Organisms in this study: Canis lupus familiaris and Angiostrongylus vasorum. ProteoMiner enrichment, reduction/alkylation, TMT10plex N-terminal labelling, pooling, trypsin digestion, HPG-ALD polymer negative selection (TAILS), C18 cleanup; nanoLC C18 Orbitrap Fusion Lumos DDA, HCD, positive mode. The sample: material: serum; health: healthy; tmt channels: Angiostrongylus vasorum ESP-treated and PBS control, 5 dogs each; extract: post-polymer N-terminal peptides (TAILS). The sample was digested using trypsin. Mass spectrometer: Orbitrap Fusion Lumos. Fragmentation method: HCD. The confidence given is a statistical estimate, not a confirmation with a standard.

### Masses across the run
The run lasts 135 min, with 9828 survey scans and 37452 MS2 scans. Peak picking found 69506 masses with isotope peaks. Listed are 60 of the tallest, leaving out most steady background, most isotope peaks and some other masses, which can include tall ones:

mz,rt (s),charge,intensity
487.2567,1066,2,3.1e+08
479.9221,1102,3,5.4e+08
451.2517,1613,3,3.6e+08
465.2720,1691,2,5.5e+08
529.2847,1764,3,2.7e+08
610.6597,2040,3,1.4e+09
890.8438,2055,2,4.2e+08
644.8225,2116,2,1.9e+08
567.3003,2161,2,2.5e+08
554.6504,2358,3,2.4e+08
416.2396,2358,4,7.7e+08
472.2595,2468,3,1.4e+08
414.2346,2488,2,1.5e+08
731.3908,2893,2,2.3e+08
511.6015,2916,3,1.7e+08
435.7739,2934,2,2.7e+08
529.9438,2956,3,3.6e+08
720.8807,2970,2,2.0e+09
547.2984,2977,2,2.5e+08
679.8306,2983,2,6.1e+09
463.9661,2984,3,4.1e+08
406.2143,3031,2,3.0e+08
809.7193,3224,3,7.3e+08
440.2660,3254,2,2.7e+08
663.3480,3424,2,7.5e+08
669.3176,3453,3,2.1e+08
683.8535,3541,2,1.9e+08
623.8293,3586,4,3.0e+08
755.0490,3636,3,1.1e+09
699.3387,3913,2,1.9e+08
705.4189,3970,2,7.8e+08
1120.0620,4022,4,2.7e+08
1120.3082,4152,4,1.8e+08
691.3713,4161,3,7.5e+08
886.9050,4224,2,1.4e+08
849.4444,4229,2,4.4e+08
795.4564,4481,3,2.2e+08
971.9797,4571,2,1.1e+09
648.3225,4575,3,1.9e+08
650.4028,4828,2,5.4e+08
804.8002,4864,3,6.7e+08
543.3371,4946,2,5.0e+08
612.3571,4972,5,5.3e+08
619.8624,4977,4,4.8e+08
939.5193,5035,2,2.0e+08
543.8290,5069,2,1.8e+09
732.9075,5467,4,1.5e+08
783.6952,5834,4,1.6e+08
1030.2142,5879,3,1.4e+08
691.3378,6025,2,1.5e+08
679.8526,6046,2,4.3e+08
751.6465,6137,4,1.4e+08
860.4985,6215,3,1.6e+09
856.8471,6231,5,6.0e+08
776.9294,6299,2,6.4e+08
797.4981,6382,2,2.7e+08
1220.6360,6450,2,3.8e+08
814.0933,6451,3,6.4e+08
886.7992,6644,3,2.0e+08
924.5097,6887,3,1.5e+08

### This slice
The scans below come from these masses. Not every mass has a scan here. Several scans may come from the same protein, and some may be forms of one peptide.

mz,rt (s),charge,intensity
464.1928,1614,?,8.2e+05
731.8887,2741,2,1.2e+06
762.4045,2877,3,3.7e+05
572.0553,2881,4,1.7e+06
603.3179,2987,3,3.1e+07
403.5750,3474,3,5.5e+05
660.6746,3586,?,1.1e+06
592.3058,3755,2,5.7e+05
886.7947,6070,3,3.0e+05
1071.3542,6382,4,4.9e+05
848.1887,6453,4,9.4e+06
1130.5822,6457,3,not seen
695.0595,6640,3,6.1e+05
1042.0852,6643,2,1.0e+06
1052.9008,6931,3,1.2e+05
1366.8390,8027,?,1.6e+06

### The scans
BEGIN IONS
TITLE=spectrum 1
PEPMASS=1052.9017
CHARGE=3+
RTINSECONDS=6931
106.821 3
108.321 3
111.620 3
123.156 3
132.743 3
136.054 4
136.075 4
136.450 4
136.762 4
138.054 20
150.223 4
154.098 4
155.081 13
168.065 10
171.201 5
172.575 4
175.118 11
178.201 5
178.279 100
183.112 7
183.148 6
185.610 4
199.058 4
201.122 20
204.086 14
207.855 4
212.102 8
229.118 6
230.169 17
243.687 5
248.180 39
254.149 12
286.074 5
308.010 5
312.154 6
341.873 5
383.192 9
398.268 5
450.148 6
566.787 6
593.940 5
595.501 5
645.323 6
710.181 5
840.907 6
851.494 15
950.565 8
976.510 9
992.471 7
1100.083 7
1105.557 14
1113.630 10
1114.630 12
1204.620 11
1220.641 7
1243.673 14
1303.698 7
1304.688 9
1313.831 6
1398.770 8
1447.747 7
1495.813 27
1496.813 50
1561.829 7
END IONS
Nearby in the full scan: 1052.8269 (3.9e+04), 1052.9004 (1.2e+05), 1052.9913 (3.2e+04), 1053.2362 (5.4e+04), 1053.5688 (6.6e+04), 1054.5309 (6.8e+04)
Possible peptides:
  (+229.16)-EVTSDSGSIVVSGLTPGVEYVYTISVLR, 90%
Identified fragments:
imm Y 136.075
y1 175.118
cleaved tag 230.169
y7 851.494
y8 950.565
b8 992.471
b9 1105.557
y9 1113.630
y9 M+1 1114.630
b10 1204.620
b11 1303.698
y12 1398.770
b13 1447.747
y13 1495.813

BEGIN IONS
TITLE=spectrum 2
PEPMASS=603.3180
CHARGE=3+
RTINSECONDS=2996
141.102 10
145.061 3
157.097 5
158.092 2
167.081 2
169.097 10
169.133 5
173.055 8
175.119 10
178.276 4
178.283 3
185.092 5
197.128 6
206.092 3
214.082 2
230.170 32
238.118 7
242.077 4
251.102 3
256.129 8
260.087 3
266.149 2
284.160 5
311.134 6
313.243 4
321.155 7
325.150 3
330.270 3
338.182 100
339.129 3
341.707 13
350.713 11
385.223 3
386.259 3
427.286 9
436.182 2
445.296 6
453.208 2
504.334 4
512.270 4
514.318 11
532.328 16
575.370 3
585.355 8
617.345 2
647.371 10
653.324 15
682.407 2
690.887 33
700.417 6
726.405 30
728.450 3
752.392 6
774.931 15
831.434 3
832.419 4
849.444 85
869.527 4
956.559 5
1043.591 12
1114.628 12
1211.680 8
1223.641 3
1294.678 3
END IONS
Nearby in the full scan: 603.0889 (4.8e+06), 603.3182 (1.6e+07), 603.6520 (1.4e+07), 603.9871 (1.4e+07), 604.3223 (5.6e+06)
Possible peptides:
  GDSPASSK(+229.16)PVSIDYR, 99%
Identified fragments:
internal-PA-CO 141.102
a2 145.061
internal-SP-CO 157.097
y1-NH3 158.092
internal-SP-H2O 167.081
internal-PA 169.097
internal-PV-CO 169.133
b2 173.055
y1 175.119
internal-SP 185.092
internal-PV 197.128
cleaved tag 230.170
internal-SPA-H2O 238.118
b3-H2O 242.077
internal-SPA 256.129
b3 260.087
internal-PVS-H2O 266.149
internal-PVS 284.160
y2-NH3 321.155
y2 338.182
b4-H2O 339.129
internal-SK(+229.16)-H2O 427.286
y3-NH3 436.182
internal-SK(+229.16) 445.296
y3 453.208
internal-PVSID 512.270
internal-SSK(+229.16)-H2O 514.318
internal-SSK(+229.16) 532.328
y9++ 647.371
y5 653.324
y10++ 690.887
internal-PASSK(+229.16) 700.417
y11++ 726.405
y6 752.392
y12++ 774.931
y7-H2O 831.434
y7-NH3 832.419
y7 849.444

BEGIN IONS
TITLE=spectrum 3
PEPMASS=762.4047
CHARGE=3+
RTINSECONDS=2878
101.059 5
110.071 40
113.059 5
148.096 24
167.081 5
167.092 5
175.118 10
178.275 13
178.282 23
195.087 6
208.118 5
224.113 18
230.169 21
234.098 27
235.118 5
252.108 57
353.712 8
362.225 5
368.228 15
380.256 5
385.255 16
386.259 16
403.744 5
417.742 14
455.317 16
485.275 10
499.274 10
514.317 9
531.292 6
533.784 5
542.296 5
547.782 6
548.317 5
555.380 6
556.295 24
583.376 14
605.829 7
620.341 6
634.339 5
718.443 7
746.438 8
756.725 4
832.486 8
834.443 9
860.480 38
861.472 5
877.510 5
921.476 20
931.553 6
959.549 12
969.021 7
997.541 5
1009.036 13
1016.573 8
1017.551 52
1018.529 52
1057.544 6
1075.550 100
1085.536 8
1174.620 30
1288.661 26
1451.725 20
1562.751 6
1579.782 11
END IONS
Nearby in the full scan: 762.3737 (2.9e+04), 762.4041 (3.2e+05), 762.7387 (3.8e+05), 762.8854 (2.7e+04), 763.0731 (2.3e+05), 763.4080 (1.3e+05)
Possible peptides:
  GGHPK(+229.16)QYNVGPSASQYPLR, 99%
Identified fragments:
imm H 110.071
internal-GH-CO 167.092
y1 175.118
internal-GH 195.087
a3 224.113
cleaved tag 230.169
b3-H2O 234.098
internal-HP 235.118
b3 252.108
b5++ 353.712
y3-NH3 368.228
y3 385.255
b6++ 417.742
internal-PK(+229.16) 455.317
b7++ 499.274
y4-NH3 531.292
b8-NH3++ 547.782
y4 548.317
b8++ 556.295
internal-PK(+229.16)Q 583.376
b9++ 605.829
b10++ 634.339
internal-PK(+229.16)QY 746.438
prec-NH3+++ 756.725
y7 834.443
internal-PK(+229.16)QYN 860.480
y8 921.476
internal-PK(+229.16)QYNV 959.549
y15++ 969.021
b7 997.541
y16-NH3++ 1009.036
y16++ 1017.551
y9 1018.529
y10-H2O 1057.544
y10 1075.550
y11 1174.620
y12 1288.661
y13 1451.725
y14-NH3 1562.751
y14 1579.782

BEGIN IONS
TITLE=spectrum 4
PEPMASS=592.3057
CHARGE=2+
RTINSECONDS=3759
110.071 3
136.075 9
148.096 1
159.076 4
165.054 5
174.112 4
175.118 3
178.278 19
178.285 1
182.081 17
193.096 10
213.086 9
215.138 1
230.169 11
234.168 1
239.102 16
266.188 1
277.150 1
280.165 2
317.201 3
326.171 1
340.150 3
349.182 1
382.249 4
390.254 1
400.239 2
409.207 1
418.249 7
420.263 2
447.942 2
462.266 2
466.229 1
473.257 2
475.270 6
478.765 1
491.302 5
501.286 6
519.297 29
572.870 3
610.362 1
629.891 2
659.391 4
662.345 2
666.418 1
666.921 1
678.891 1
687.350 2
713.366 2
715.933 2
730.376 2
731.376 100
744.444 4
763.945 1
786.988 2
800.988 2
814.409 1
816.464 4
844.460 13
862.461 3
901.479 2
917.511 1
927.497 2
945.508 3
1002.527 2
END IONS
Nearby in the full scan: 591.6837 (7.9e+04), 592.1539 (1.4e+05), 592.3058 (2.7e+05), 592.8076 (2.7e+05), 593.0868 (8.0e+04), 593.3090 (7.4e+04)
Possible peptides:
  (+229.16)-STTPDITGY, 99%
Identified fragments:
imm Y 136.075
internal-TG 159.076
y1 182.081
internal-PD 213.086
internal-IT 215.138
cleaved tag 230.169
y2 239.102
b1 317.201
internal-PDI 326.171
y3 340.150
a2 390.254
b2-H2O 400.239
b2 418.249
a3 491.302
b3-H2O 501.286
b3 519.297
b5-H2O 713.366
b5 731.376
a6 816.464
b6 844.460
a7 917.511
b7-H2O 927.497
b7 945.508
b8 1002.527

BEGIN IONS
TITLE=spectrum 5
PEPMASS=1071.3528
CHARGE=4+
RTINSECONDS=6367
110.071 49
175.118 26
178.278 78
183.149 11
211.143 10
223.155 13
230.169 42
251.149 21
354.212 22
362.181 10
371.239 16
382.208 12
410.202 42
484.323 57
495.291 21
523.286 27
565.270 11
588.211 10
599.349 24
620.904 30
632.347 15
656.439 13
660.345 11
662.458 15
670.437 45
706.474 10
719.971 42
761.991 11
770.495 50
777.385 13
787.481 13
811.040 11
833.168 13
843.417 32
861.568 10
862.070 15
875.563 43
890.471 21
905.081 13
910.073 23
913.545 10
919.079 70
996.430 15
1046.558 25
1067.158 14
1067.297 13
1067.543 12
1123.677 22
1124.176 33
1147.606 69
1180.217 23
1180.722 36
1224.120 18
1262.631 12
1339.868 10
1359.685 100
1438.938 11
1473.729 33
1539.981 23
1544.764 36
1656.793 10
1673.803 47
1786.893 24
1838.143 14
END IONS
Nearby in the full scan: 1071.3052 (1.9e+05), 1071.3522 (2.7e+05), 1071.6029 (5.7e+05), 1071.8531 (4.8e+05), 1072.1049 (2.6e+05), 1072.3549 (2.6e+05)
Possible peptides:
  DTPIVK(+229.16)K(+229.16)VVTPLSPPTNLHLEANPDTGVLTVSWER, 99%
Identified fragments:
imm H 110.071
y1 175.118
internal-PI-CO 183.149
internal-PI 211.143
internal-LH-CO 223.155
cleaved tag 230.169
internal-LH 251.149
internal-PPTN 410.202
internal-PPTNL 523.286
b7++ 620.904
internal-PPTNLH 660.345
b8++ 670.437
b9++ 719.971
b10++ 770.495
y6 777.385
b12++ 875.563
y7 890.471
b13-H2O++ 910.073
b21+++ 913.545
b13++ 919.079
y9 1046.558
b17++ 1123.677
b17++ M+1 1124.176
y10 1147.606
b18++ 1180.217
b18++ M+1 1180.722
y11 1262.631
b8 1339.868
y12 1359.685
b9 1438.938
y13 1473.729
b10 1539.981
y14 1544.764
y15-NH3 1656.793
y15 1673.803
y16 1786.893

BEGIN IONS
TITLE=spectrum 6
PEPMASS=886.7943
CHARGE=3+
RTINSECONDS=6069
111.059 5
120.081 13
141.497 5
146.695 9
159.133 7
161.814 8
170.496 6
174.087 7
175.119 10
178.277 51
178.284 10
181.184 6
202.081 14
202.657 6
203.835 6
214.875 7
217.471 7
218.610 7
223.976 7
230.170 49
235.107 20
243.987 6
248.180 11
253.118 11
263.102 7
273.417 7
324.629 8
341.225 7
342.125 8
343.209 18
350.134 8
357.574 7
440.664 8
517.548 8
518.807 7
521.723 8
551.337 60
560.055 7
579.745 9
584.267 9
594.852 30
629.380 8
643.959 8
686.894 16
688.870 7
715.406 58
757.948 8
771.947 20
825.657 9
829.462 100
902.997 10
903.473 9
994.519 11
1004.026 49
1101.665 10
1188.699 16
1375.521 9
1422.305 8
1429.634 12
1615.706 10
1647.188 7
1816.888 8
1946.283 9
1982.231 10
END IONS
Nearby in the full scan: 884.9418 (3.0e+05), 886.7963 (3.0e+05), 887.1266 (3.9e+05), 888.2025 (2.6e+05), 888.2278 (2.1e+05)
Possible peptides:
  (+229.16)-QK(+229.16)TGLDSPSGIDFSDITANSF, 90%
Identified fragments:
imm F 120.081
internal-NS-CO 174.087
internal-NS 202.081
cleaved tag 230.170
y2-H2O 235.107
y2 253.118
internal-DF 263.102
y3-NH3 350.134
b6++ 551.337
b7++ 594.852
b9++ 686.894
b10++ 715.406
b11++ 771.947
b12++ 829.462
b13++ 902.997
b15++ 1004.026
b6 1101.665
b7 1188.699

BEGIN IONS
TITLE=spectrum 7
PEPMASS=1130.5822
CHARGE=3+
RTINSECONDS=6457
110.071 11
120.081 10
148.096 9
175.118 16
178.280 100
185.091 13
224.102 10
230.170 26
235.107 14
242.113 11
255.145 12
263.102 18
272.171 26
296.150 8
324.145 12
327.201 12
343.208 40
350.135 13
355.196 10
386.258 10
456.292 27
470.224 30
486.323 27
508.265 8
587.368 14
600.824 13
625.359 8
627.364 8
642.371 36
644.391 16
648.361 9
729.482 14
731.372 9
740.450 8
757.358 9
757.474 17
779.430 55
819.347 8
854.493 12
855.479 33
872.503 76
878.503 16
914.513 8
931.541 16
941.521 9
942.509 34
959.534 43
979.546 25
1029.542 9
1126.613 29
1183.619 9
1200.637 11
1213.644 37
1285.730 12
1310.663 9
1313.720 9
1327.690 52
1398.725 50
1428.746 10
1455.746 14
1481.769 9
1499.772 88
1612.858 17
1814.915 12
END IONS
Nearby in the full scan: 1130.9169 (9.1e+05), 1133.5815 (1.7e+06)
Possible peptides:
  QK(+229.16)TGLDSPSGIDFSDITANSFTVHWIAPR, 95%
Identified fragments:
imm H 110.071
imm F 120.081
y1 175.118
internal-SP 185.091
internal-PSG-H2O 224.102
cleaved tag 230.170
internal-FS 235.107
internal-PSG 242.113
y2-NH3 255.145
internal-DF 263.102
y2 272.171
internal-HW-CO 296.150
internal-HW 324.145
y3 343.208
internal-DFS 350.135
internal-PSGI 355.196
y4 456.292
internal-PSGID 470.224
b2 486.323
internal-HWIA 508.265
b3 587.368
b10++ 600.824
b4-NH3 627.364
y5 642.371
b4 644.391
b11-H2O++ 648.361
a5 729.482
b5-NH3 740.450
b5 757.474
y6 779.430
b6-H2O 854.493
b6-NH3 855.479
b6 872.503
y7 878.503
a7 931.541
b7-H2O 941.521
b7-NH3 942.509
b7 959.534
y8 979.546
y9 1126.613
b10-NH3 1183.619
b10 1200.637
y10 1213.644
a11 1285.730
y11-NH3 1310.663
b11 1313.720
y11 1327.690
y12 1398.725
b12 1428.746
y13-H2O 1481.769
y13 1499.772
y14 1612.858
y16 1814.915

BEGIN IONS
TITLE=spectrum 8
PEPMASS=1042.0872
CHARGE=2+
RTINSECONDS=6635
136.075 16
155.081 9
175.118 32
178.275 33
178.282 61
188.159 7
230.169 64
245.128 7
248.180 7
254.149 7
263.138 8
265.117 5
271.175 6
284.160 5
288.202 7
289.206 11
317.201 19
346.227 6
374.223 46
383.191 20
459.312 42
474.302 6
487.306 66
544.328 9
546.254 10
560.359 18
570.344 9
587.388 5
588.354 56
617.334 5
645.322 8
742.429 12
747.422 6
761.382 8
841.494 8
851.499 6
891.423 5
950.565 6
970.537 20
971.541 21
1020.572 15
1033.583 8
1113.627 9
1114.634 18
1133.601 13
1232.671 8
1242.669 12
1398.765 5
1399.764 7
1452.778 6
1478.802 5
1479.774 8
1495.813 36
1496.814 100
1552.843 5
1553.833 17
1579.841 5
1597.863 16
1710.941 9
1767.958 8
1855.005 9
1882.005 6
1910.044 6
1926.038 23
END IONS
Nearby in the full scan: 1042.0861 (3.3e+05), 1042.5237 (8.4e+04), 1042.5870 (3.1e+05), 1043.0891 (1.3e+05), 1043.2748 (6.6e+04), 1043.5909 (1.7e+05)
Compared with scan 1, the neutral mass is about 1073.52 Da lighter. Shared peaks include scan 1's y1, y7, y8, y9, y12 and y13. Moved by the same mass: that scan's b13 to 374.223 (b2 here).
Possible peptides:
  (+229.16)-SGLTPGVEYVYTISVLR, 99%
Identified fragments:
imm Y 136.075
internal-PG 155.081
y1 175.118
cleaved tag 230.169
internal-PGV 254.149
internal-YV 263.138
internal-YT 265.117
y2-NH3 271.175
y2 288.202
a1 289.206
b1 317.201
a2 346.227
b2 374.223
internal-PGVE 383.191
a3 459.312
y4 474.302
b3 487.306
internal-PGVEY 546.254
a4 560.359
b4-H2O 570.344
y5 587.388
b4 588.354
internal-PGVEYV 645.322
b6 742.429
b7 841.494
y7 851.499
y8 950.565
b8 970.537
b8 M+1 971.541
y9 1113.627
b9 1133.601
b10 1232.671
y10 1242.669
y12 1398.765
y12 M+1 1399.764
y13 1495.813
y14-NH3 1579.841

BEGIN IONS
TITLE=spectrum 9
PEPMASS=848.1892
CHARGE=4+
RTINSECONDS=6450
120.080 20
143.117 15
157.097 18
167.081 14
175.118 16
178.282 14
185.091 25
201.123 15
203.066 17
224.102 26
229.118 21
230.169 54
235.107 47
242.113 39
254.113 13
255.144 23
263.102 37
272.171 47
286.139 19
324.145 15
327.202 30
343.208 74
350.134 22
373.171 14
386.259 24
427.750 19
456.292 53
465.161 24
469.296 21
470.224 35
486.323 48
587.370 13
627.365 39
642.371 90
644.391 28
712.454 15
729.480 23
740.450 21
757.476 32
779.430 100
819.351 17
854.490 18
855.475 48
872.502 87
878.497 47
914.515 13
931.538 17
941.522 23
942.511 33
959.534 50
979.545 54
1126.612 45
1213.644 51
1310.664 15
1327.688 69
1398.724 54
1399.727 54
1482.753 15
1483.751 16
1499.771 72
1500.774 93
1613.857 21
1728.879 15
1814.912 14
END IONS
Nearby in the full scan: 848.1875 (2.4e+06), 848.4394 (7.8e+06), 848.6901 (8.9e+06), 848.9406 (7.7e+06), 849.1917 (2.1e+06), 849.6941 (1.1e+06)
Same neutral mass as scan 7, in a different charge state and at about the same time. Shared peaks include scan 7's y7, y8, y9, y10, y11, y12, y13 and y16.
Possible peptides:
  QK(+229.16)TGLDSPSGIDFSDITANSFTVHWIAPR, 99%
Identified fragments:
imm F 120.080
internal-SP-CO 157.097
internal-SP-H2O 167.081
y1 175.118
internal-SP 185.091
internal-TV 201.123
internal-DS 203.066
internal-PSG-H2O 224.102
internal-LD 229.118
cleaved tag 230.169
internal-FS 235.107
internal-PSG 242.113
y2-NH3 255.144
internal-DF 263.102
y2 272.171
internal-GLD 286.139
internal-HW 324.145
y3 343.208
internal-DFS 350.134
internal-GLDS 373.171
b6-H2O++ 427.750
y4 456.292
internal-DFSD 465.161
b2-NH3 469.296
internal-PSGID 470.224
b2 486.323
b3 587.370
b4-NH3 627.365
y5 642.371
b4 644.391
a5 729.480
b5-NH3 740.450
b5 757.476
y6 779.430
b6-H2O 854.490
b6-NH3 855.475
b6 872.502
y7 878.497
a7 931.538
b7-H2O 941.522
b7-NH3 942.511
b7 959.534
y8 979.545
y9 1126.612
y10 1213.644
y11-NH3 1310.664
y11 1327.688
y12 1398.724
y12 M+1 1399.727
y13-NH3 1482.753
y13-NH3 M+1 1483.751
y13 1499.771
y13 M+1 1500.774
y16 1814.912

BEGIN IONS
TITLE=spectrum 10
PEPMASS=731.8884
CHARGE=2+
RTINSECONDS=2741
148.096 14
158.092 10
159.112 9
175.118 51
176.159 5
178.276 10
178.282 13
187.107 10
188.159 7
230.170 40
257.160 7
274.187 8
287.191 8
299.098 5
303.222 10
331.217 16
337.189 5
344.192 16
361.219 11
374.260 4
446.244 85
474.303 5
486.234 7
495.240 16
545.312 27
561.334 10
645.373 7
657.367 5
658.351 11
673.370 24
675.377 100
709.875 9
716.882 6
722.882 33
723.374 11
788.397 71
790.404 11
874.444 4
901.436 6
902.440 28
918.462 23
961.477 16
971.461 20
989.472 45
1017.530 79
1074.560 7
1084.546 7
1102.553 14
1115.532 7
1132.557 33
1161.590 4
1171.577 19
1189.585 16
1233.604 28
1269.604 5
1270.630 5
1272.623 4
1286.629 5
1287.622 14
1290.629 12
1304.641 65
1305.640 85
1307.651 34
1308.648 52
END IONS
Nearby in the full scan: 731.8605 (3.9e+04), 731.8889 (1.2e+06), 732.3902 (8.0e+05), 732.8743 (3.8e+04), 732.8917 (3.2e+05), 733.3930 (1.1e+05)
Possible peptides:
  (+229.16)-TDVQDNSISVR, 99%
Identified fragments:
y1-NH3 158.092
internal-SV-CO 159.112
y1 175.118
internal-SV 187.107
cleaved tag 230.170
y2-NH3 257.160
y2 274.187
a1 303.222
b1 331.217
y3-NH3 344.192
y3 361.219
b2 446.244
y4 474.303
b3 545.312
y5 561.334
a4 645.373
y6-H2O 657.367
y6-NH3 658.351
b4 673.370
y6 675.377
prec-H2O++ 722.882
prec-NH3++ 723.374
b5 788.397
y7 790.404
a6 874.444
y8-NH3 901.436
b6 902.440
y8 918.462
a7 961.477
b7-H2O 971.461
b7 989.472
y9 1017.530
a8 1074.560
b8-H2O 1084.546
b8 1102.553
y10-NH3 1115.532
y10 1132.557
a9 1161.590
b9-H2O 1171.577
b9 1189.585

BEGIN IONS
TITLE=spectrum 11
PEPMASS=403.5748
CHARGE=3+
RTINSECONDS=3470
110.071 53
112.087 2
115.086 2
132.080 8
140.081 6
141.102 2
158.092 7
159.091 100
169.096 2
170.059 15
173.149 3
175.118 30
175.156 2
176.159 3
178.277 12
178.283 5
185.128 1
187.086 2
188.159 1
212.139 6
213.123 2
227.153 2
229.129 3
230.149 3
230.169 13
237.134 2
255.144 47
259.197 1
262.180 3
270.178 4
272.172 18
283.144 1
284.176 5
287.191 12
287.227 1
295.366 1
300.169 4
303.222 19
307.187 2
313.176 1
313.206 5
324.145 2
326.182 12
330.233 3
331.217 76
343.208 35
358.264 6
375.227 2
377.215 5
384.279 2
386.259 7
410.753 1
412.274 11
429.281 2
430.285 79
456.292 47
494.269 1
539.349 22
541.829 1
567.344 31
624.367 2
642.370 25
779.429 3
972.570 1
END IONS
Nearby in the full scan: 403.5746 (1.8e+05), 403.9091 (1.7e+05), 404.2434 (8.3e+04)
Compared with scan 7, this peptide measures about 2181.02 Da lighter. The peaks in common include that scan's y1, y2, y3, y4, y5 and y6.
Possible peptides:
  (+229.16)-TVHWIAPR, 99%
Identified fragments:
imm H 110.071
imm R-NH3 112.087
internal-AP-CO 141.102
y1-NH3 158.092
imm W 159.091
internal-AP 169.096
y1 175.118
internal-IA 185.128
cleaved tag 230.169
internal-VH 237.134
y2-NH3 255.144
y2 272.172
b3++ 284.176
internal-WI 300.169
a1 303.222
y5-NH3++ 313.176
internal-HW 324.145
y3-NH3 326.182
b1 331.217
y3 343.208
b4++ 377.215
b2-H2O 412.274
b2 430.285
y4 456.292
a3 539.349
b3 567.344
y5 642.370
y6 779.429

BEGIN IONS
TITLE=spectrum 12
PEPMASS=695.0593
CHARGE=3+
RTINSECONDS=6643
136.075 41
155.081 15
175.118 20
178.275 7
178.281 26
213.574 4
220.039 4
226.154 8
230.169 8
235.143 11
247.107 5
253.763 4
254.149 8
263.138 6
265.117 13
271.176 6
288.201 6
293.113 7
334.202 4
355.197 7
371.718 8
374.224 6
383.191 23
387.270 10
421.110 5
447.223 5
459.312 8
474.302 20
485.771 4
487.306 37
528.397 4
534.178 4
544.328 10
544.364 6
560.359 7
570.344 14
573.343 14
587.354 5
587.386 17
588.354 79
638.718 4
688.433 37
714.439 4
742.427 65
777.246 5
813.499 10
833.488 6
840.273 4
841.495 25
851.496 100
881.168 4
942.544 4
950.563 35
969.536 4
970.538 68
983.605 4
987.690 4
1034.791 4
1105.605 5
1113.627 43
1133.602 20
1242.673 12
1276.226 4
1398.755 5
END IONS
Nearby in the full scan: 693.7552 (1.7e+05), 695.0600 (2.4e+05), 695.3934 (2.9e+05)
Same neutral mass as scan 8, in a different charge state and at about the same time. Recurring here: that scan's y2, y4, y5, y7, y8, y9, y10 and y12.
Possible peptides:
  (+229.16)-SGLTPGVEYVYTISVLR, 99%
Identified fragments:
imm Y 136.075
internal-PG 155.081
y1 175.118
cleaved tag 230.169
internal-YV-CO 235.143
internal-YT-H2O 247.107
internal-PGV 254.149
internal-YV 263.138
internal-YT 265.117
y2-NH3 271.176
y2 288.201
internal-EY 293.113
internal-TPGV 355.197
b2 374.224
internal-PGVE 383.191
y3 387.270
a3 459.312
y4 474.302
b3 487.306
a4 560.359
b4-H2O 570.344
y5 587.386
b4 588.354
y6 688.433
b6 742.427
a7 813.499
y7-H2O 833.488
b7 841.495
y7 851.496
a8 942.544
y8 950.563
b8 970.538
a9 1105.605
y9 1113.627
b9 1133.602
y10 1242.673
y12 1398.755

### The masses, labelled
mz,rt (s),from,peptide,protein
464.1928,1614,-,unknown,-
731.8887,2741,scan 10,(+229.16)-TDVQDNSISVR,FN1
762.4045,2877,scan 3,GGHPK(+229.16)QYNVGPSASQYPLR,FN1
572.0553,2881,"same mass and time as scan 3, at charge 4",GGHPK(+229.16)QYNVGPSASQYPLR,FN1
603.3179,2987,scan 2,GDSPASSK(+229.16)PVSIDYR,FN1
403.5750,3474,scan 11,(+229.16)-TVHWIAPR,FN1
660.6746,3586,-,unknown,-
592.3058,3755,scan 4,(+229.16)-STTPDITGY,FN1
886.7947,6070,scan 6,(+229.16)-QK(+229.16)TGLDSPSGIDFSDITANSF,FN1
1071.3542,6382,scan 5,DTPIVK(+229.16)K(+229.16)VVTPLSPPTNLHLEANPDTGVLTVSWER,FN1
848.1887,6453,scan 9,QK(+229.16)TGLDSPSGIDFSDITANSFTVHWIAPR,FN1
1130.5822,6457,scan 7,QK(+229.16)TGLDSPSGIDFSDITANSFTVHWIAPR,FN1
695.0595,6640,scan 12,(+229.16)-SGLTPGVEYVYTISVLR,FN1
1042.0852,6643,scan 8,(+229.16)-SGLTPGVEYVYTISVLR,FN1
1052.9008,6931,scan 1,(+229.16)-EVTSDSGSIVVSGLTPGVEYVYTISVLR,FN1
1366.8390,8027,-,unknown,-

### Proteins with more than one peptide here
- Scans 1, 2, 3, 4, 5, 6, 7, 8, 9, 10, 11 and 12: 10 peptides of Fibronectin (FN1, Q28275, Canis lupus). These scans cover residues 1000-1018, 1094-1121, 1127-1170, 1409-1437, 1566-1580 and 1590-1600 of its 2208 residues.